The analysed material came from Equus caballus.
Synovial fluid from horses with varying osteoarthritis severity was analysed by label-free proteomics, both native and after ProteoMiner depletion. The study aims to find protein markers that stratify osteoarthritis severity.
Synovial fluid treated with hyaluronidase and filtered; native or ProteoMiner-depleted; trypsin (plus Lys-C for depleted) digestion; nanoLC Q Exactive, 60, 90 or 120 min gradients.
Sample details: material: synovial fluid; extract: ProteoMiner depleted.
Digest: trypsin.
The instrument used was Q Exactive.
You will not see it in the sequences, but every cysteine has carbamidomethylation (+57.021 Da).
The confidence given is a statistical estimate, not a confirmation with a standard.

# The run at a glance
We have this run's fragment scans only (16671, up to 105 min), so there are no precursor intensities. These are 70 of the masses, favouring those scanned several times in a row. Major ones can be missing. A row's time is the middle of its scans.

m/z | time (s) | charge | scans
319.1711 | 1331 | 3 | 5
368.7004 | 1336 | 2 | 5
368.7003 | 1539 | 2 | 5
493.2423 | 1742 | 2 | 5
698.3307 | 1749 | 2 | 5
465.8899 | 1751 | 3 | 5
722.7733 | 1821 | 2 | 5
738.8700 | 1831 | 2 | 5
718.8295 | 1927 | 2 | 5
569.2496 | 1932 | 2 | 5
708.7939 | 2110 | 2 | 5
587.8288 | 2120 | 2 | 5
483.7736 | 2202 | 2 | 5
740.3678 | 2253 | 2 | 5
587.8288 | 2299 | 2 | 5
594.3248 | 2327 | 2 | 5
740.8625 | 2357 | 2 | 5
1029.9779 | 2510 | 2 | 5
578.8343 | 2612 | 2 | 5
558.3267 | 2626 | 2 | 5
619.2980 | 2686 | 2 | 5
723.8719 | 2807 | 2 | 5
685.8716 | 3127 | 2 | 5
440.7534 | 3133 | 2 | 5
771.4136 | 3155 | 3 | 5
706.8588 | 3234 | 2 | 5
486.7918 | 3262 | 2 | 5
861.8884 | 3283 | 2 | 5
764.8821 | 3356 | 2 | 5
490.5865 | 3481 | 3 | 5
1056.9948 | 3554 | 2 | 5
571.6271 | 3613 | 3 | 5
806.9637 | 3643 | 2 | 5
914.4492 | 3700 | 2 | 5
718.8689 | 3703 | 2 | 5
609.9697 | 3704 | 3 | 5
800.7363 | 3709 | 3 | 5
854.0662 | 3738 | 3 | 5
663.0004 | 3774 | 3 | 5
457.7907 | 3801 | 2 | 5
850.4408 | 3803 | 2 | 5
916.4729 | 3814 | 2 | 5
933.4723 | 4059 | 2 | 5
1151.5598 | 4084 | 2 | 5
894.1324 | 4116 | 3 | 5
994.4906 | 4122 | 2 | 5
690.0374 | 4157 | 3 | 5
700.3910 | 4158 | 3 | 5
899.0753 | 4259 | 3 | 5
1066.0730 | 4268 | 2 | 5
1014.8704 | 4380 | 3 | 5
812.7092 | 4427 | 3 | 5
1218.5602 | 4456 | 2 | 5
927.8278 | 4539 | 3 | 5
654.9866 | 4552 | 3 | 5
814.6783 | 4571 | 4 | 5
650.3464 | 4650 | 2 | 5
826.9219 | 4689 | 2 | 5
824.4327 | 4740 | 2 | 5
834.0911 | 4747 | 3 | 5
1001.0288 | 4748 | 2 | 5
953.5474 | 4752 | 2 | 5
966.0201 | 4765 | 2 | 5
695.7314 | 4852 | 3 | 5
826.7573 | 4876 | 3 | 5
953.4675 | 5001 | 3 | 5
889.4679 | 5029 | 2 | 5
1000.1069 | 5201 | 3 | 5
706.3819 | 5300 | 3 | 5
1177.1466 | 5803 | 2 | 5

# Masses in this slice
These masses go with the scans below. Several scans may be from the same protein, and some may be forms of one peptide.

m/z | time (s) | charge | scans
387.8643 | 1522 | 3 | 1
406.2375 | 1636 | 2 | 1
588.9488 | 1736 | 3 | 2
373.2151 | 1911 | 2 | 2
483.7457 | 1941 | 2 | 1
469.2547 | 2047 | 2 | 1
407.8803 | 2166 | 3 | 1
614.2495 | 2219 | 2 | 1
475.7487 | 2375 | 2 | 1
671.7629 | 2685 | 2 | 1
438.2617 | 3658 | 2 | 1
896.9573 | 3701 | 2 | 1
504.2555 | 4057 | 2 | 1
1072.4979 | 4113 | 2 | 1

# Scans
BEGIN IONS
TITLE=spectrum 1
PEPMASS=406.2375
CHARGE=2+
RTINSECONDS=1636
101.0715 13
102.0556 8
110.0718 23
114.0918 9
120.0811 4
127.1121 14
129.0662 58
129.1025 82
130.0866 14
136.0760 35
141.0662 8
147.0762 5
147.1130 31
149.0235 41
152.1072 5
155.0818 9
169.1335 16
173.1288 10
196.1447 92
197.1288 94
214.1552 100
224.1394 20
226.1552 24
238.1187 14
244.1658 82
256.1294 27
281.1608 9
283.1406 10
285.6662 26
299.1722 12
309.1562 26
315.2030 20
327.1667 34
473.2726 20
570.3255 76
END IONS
Candidate: QIPGTAPK [99%]
Source protein: Immmunoglobulin lambda light chain variable region (IGL, A0A0A1E6K4)
Interpreted peaks: a2 214.16; y2 244.17; y1-H2O 129.10; y6 570.33; internal PGTA 327.17; y1 147.11; internal PGT 256.13; y6++ 285.67; y2-H2O 226.16; y5 473.27; y3 315.20; b2-H2O 224.14; internal PGT-H2O 238.12; y1-NH3 130.09; a1 101.07

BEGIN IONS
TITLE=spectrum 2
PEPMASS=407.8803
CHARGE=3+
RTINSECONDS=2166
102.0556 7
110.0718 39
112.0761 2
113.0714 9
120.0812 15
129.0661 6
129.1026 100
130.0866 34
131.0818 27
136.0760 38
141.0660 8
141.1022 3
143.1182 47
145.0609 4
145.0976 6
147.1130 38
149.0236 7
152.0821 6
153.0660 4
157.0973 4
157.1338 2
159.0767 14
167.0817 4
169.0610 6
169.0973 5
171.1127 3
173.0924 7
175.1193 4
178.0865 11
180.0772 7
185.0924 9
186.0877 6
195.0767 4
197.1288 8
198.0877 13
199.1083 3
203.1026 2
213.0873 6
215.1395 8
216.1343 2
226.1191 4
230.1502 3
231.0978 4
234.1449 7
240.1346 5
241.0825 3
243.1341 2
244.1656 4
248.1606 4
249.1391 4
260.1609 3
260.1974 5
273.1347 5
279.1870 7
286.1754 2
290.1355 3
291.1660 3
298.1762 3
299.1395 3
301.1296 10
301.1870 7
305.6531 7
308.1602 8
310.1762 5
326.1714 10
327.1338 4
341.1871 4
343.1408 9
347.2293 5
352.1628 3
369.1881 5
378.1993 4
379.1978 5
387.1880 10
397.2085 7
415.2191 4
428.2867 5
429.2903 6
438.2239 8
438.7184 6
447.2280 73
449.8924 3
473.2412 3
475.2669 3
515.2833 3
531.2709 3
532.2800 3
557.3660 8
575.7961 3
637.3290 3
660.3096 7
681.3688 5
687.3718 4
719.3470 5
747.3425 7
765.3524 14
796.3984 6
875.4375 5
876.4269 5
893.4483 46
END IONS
Candidate: ASGIPDRFSGSK [99%]
Source protein: a variant or close relative of Immmunoglobulin lambda light chain variable region (IGL, A0A0A1E6K4)
Interpreted peaks: y1-H2O 129.10; y8++ 447.23; y8 893.45; y1 147.11; y1-NH3 130.09; a2 131.08; Imm-F 120.08; b2 159.08; b3-H2O 198.09; internal IPD 326.17; b2-H2O 141.07; y8-H2O++ 438.22; internal PDRFSG 660.31; y2 234.14; y7 796.40; y8-NH3++ 438.72; y8-H2O 875.44; y6 681.37; y8-NH3 876.43; internal PDR 369.19; y6++ 341.19; y4 378.20; y10++ 532.28; y3 291.17; y11++ 575.80; y2-H2O 216.13

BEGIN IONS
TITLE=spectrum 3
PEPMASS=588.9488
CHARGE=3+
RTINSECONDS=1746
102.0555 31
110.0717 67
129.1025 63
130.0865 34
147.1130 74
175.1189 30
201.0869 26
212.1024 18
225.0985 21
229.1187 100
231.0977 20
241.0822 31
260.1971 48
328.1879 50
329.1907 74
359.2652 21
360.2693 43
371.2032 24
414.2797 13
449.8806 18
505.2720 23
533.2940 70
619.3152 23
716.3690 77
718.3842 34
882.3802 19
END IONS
Candidate: no reliable match

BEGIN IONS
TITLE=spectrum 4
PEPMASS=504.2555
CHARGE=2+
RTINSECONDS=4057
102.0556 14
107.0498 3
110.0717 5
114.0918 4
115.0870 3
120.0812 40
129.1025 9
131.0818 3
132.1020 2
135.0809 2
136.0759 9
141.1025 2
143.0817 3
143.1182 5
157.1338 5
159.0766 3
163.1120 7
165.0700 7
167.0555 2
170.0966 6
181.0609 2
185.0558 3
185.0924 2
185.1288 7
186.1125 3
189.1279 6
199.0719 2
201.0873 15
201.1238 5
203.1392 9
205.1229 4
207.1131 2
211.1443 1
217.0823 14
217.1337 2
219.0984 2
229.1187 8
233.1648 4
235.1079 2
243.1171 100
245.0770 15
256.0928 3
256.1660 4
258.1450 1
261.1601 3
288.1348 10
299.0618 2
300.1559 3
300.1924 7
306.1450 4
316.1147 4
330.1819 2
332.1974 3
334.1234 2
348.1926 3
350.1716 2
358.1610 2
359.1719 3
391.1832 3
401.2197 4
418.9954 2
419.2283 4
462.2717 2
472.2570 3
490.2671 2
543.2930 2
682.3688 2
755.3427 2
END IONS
Candidate: unknown

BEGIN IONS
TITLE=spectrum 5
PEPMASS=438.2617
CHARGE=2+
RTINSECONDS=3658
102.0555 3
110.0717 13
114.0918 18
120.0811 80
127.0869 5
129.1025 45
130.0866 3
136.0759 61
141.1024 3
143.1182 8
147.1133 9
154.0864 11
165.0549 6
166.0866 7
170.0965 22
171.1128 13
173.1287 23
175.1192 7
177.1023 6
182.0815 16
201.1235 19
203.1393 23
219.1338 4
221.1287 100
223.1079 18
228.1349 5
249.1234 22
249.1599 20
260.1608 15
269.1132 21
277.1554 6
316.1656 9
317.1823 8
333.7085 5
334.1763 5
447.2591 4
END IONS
Candidate: no peptide assigned

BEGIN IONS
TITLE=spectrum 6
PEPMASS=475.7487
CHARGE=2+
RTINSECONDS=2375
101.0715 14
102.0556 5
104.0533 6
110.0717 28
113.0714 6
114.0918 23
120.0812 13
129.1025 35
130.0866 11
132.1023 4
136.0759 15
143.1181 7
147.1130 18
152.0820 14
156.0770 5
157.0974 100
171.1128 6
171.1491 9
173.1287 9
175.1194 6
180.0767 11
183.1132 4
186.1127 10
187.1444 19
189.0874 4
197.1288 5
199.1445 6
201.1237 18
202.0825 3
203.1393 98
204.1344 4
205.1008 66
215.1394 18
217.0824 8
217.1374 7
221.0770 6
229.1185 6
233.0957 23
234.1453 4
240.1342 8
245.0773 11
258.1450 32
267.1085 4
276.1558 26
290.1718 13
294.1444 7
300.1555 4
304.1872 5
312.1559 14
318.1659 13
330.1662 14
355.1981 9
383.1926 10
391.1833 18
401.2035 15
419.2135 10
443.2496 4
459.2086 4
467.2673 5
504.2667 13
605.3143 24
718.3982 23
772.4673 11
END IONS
Candidate: TMITLDEK [99%]
Source protein: Mimecan (OGN, F6PVJ6)
Interpreted peaks: a2 205.10; y1-H2O 129.10; y2-H2O 258.15; y2 276.16; y5 605.31; b2 233.10; y6 718.40; y1 147.11; y3 391.18; internal TLD 330.17; internal TLD-H2O 312.16; y4 504.27; y1-NH3 130.09; Imm-M 104.05; Imm-E 102.06; internal TLDE 459.21; internal ITLD 443.25

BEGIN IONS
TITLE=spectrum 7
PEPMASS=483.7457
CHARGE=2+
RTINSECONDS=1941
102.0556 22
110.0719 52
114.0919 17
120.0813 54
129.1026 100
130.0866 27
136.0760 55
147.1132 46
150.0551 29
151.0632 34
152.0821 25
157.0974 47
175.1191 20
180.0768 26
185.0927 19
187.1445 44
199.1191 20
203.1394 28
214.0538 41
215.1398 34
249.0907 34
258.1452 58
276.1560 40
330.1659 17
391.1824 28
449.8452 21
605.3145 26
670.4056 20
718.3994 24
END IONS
Compared with scan 6, this peptide measures about 15.99 Da heavier. Recurring here: scan 6's y1, y2, y3, y5 and y6. Shifted by that mass: scan 6's b2 to 249.09.
Candidate: TM[Oxidation]ITLDEK [99%]
Source protein: Mimecan (OGN, F6PVJ6)
Interpreted peaks: y1-H2O 129.10; y2-H2O 258.15; y1 147.11; y2 276.16; b2 249.09; y3 391.18; y1-NH3 130.09; y5 605.31; y6 718.40; Imm-E 102.06; b2-CH4SO 185.09; internal TLD 330.17

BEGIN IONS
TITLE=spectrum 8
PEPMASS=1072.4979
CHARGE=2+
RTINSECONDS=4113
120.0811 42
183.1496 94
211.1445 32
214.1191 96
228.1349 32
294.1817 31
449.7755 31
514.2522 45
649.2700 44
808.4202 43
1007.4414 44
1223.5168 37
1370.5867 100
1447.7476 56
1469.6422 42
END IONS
Candidate: VNINSFVFTDNMICAGGER [90%]
Source protein: Complement C1s subcomponent (C1S, A0A9L0SXE9)
Interpreted peaks: y12 1370.59; b2 214.12; y6 649.27; y9 1007.44; Imm-F 120.08; y13 1469.64; y11 1223.52; internal NI 228.13

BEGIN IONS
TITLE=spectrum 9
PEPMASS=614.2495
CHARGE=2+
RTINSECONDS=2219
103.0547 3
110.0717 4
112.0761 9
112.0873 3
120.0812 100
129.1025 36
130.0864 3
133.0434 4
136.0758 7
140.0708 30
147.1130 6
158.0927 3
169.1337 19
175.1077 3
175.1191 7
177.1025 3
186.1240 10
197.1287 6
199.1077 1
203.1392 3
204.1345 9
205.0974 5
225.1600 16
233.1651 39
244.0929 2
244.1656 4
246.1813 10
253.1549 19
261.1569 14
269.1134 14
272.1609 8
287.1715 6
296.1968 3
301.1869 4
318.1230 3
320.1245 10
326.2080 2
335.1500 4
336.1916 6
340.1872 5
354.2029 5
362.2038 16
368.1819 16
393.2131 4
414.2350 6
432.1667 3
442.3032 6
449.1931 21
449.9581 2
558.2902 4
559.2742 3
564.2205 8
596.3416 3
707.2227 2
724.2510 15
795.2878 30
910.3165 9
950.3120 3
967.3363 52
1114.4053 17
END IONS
Candidate: IFGDACDNCR [99%]
Source protein: Thrombospondin-4 (THBS4, F7E0P3)
Interpreted peaks: Imm-F 120.08; y8 967.34; a2 233.17; y6 795.29; y3 449.19; y9 1114.41; y5 724.25; b2 261.16; internal FGD 320.12; y7 910.32; y4 564.22; y1 175.12; internal FG 205.10; y2 335.15; Imm-C(cam) 133.04; y8-NH3 950.31; internal FG-CO 177.10; y2-NH3 318.12; y1-NH3 158.09; y3-NH3 432.17; Imm-R-NH3 112.09; y5-NH3 707.22; internal GDA 244.09

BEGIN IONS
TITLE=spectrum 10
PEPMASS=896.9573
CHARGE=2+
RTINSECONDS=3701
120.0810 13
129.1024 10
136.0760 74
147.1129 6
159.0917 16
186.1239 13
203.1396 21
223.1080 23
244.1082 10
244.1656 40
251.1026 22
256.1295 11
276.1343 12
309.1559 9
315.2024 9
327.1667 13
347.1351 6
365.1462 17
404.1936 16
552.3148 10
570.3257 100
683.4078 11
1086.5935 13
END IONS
Against scan 1, the neutral mass is about 981.44 Da heavier. Recurring here: scan 1's y1, y2, y3 and y6.
Candidate: YNAVGWYQQIPGTAPK [90%]
Source protein: a variant or close relative of Immmunoglobulin lambda light chain variable region (IGL, A0A0A1E6K4)
Interpreted peaks: y6 570.33; Imm-Y 136.08; y2 244.17; Imm-W 159.09; internal PGTA 327.17; y7 683.41; internal PGT 256.13; y6-H2O 552.31; internal GW 244.11; y1-H2O 129.10; y3 315.20; y1 147.11

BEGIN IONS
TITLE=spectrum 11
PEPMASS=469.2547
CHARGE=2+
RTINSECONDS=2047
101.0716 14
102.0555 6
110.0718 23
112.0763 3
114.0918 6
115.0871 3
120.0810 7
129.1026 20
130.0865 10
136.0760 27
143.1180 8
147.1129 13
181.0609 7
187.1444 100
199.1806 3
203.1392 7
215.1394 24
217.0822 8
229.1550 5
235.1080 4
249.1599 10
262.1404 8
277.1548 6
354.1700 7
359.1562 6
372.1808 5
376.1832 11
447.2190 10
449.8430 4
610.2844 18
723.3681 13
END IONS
Candidate: TLIYANN[Deamidated]K [98%]
Source protein: a variant or close relative of Immmunoglobulin lambda light chain variable region (IGL, A0A0A1E6K4)
Interpreted peaks: a2 187.14; Imm-Y 136.08; b2 215.14; y1-H2O 129.10; y5 610.28; y6 723.37; y1 147.11; y3 376.18; y4 447.22; internal IY-CO 249.16; y1-NH3 130.09; y2 262.14; internal IY 277.15; y3-NH3 359.16; internal YA 235.11

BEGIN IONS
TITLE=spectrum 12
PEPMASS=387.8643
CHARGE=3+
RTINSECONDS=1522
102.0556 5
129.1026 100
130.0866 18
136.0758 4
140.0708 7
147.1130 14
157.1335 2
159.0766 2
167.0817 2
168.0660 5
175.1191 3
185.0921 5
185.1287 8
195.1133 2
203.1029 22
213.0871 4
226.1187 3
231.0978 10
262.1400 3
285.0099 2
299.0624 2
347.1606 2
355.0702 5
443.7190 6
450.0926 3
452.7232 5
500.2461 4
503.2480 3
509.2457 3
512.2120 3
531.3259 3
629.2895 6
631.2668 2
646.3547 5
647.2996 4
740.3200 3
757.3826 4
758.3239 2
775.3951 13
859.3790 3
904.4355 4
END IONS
Candidate: KEEDEQQKK [98%]
Source protein: RNA binding motif protein 23 (RBM23, A0A5F5PVI0)
Interpreted peaks: y1-H2O 129.10; y1-NH3 130.09; y1 147.11; y6 775.40; y7-H2O++ 443.72; Imm-E 102.06; b3-H2O++ 185.09; y7++ 452.72; y7 904.44; y6-H2O 757.38; y4 531.33

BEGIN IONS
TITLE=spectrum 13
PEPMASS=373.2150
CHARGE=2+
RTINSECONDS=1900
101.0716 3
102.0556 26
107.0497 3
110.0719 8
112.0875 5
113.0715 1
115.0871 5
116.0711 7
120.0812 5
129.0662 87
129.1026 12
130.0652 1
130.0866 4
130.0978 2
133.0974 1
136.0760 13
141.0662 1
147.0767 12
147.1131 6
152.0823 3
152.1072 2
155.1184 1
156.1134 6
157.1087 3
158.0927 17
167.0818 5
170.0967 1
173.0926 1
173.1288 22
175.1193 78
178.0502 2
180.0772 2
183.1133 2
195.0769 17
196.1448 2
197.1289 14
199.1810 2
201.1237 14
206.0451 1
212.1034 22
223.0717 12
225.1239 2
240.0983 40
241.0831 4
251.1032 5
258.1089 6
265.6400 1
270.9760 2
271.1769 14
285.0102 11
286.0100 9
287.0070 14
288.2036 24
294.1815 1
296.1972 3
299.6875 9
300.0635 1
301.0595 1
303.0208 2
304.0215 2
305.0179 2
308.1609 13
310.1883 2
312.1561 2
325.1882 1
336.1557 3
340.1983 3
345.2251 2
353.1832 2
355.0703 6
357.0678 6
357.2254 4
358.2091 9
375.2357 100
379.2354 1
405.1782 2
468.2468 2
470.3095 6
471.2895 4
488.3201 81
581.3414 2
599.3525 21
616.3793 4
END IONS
Candidate: GAELLSR [50%]; GAELSLR [20%]
These differ by one swap of neighbours.
Source protein: Pericentrin (PCNT, A0A3Q2GS23), if the peptide is right
Interpreted peaks, taking the likeliest candidate: y3 375.24; b2 129.07; y4 488.32; y1 175.12; b3-H2O 240.10; Imm-E 102.06; internal LS-CO 173.13; y5-H2O 599.35; y1-NH3 158.09; internal LS 201.12; y3-NH3 358.21; b3 258.11; y4-H2O 470.31; Imm-R-NH3 112.09; y3-H2O 357.23; y4-NH3 471.29; y1-H2O 157.11; a2 101.07; internal LS-H2O 183.11; b4-H2O 353.18

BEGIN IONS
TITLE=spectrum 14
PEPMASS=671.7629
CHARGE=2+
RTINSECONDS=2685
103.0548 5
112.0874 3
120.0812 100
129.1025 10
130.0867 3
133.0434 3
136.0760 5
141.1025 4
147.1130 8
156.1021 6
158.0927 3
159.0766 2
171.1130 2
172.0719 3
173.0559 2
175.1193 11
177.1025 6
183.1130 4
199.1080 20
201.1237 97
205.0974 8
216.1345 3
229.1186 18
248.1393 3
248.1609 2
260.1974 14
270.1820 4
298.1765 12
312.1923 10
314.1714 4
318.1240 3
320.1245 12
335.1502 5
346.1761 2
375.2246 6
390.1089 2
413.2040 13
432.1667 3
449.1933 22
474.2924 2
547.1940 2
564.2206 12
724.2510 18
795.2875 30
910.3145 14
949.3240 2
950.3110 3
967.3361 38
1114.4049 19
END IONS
Against scan 9, the neutral mass is about 115.03 Da heavier. Recurring here: that scan's y2, y3, y4, y5, y6, y7, y8 and y9.
Candidate: DIFGDACDNCR [99%]
Source protein: Thrombospondin-4 (THBS4, F7E0P3)
Interpreted peaks: Imm-F 120.08; a2 201.12; y8 967.34; y6 795.29; y3 449.19; y9 1114.40; b2 229.12; y5 724.25; y7 910.31; internal FGD 320.12; y4 564.22; y1 175.12; internal FG 205.10; internal FG-CO 177.10; y2 335.15; y2-NH3 318.12; y3-NH3 432.17; y1-NH3 158.09; Imm-R-NH3 112.09; Imm-C(cam) 133.04; y8-NH3 950.31; y4-NH3 547.19; internal CDN 390.11; y8-H2O 949.32; internal GD 173.06

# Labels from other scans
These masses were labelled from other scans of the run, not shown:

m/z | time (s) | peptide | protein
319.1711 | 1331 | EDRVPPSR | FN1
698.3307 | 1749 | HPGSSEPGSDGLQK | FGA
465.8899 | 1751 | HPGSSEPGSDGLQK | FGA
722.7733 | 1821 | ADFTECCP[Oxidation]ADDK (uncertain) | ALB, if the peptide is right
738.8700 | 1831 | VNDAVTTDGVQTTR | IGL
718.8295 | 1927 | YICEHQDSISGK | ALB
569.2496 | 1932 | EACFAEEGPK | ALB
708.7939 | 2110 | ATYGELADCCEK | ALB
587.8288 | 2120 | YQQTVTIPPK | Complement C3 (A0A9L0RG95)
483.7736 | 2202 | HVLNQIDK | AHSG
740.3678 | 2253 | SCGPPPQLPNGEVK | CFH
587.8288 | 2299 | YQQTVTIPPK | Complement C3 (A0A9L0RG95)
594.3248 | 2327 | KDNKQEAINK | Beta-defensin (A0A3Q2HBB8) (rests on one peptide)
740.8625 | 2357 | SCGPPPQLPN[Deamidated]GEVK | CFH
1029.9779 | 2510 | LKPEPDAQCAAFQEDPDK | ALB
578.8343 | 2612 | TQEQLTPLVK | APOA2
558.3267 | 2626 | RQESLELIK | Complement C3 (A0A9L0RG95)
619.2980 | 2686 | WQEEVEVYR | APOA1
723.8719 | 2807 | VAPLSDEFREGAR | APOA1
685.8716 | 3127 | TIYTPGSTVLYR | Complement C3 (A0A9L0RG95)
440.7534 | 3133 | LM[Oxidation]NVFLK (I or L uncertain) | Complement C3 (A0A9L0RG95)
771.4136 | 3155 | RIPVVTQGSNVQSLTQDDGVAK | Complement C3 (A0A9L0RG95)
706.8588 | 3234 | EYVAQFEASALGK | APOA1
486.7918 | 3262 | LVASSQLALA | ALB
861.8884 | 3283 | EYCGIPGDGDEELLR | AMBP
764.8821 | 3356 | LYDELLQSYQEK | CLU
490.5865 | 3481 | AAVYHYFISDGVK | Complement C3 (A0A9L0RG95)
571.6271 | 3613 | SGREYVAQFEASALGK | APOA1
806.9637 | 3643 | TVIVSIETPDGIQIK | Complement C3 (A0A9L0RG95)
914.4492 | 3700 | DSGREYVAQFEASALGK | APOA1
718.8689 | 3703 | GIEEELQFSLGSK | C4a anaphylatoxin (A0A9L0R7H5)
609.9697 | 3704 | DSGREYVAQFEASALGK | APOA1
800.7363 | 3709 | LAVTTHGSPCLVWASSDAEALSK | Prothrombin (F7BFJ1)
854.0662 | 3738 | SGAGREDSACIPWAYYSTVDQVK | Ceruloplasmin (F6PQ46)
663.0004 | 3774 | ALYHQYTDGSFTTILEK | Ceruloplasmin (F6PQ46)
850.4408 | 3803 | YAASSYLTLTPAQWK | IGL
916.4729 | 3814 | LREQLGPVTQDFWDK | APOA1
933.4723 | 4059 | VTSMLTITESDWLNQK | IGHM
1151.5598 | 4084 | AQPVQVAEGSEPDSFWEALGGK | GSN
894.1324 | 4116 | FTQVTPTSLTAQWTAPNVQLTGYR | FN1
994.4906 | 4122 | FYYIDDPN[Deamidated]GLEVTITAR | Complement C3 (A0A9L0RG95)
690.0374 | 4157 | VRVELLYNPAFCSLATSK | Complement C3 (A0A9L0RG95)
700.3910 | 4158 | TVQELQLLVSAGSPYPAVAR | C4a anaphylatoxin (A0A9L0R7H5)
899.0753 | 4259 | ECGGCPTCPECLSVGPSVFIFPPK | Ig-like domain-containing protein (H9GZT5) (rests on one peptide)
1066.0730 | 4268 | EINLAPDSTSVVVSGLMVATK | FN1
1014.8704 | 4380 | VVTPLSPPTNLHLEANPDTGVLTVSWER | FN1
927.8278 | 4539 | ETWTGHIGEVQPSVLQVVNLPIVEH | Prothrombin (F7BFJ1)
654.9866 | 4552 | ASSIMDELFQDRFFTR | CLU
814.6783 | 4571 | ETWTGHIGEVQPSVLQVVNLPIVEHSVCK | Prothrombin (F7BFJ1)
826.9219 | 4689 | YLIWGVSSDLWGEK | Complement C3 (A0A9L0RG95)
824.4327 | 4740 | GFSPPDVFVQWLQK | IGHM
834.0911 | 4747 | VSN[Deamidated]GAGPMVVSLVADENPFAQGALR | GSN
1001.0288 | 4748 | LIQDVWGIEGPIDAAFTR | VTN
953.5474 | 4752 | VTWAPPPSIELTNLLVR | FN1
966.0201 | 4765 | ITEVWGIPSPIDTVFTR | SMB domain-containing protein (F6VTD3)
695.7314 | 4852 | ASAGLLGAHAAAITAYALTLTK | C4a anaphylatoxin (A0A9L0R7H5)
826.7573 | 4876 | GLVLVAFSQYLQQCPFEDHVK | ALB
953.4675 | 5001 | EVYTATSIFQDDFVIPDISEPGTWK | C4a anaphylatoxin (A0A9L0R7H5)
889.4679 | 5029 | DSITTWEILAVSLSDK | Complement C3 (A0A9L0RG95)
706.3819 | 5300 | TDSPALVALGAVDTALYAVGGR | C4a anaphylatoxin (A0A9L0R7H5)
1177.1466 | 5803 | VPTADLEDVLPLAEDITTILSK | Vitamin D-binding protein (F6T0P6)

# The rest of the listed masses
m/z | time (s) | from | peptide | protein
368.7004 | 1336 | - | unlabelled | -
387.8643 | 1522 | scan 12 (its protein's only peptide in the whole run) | KEEDEQQKK | RBM23 (rests on one peptide)
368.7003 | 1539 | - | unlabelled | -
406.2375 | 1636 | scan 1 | QIPGTAPK | IGL
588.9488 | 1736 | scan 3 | unlabelled | -
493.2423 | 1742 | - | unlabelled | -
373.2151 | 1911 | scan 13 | GAELLSR (uncertain) | PCNT, if the peptide is right
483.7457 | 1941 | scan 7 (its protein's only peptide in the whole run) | TM[Oxidation]ITLDEK | OGN (rests on one peptide)
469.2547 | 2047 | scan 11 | TLIYANN[Deamidated]K | a variant or close relative of IGL
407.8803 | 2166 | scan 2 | ASGIPDRFSGSK | a variant or close relative of IGL
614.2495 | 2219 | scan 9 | IFGDACDNCR | THBS4
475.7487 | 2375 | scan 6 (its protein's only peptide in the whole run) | TMITLDEK | OGN (rests on one peptide)
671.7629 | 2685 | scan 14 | DIFGDACDNCR | THBS4
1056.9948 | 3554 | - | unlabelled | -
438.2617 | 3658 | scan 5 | unlabelled | -
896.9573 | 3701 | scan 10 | YNAVGWYQQIPGTAPK | a variant or close relative of IGL
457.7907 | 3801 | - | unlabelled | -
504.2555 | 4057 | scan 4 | unlabelled | -
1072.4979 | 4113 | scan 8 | VNINSFVFTDNMICAGGER | C1S
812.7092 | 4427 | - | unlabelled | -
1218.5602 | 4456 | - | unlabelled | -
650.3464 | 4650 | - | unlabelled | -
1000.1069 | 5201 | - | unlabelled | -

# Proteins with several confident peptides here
- Scans 1, 2, 10 and 11: 4 peptides of Immmunoglobulin lambda light chain variable region (IGL, A0A0A1E6K4) or of its close relatives.
- Scans 9 and 14: 2 peptides of Thrombospondin-4 (THBS4, F7E0P3). These scans cover residues 537-547 of its 961 residues.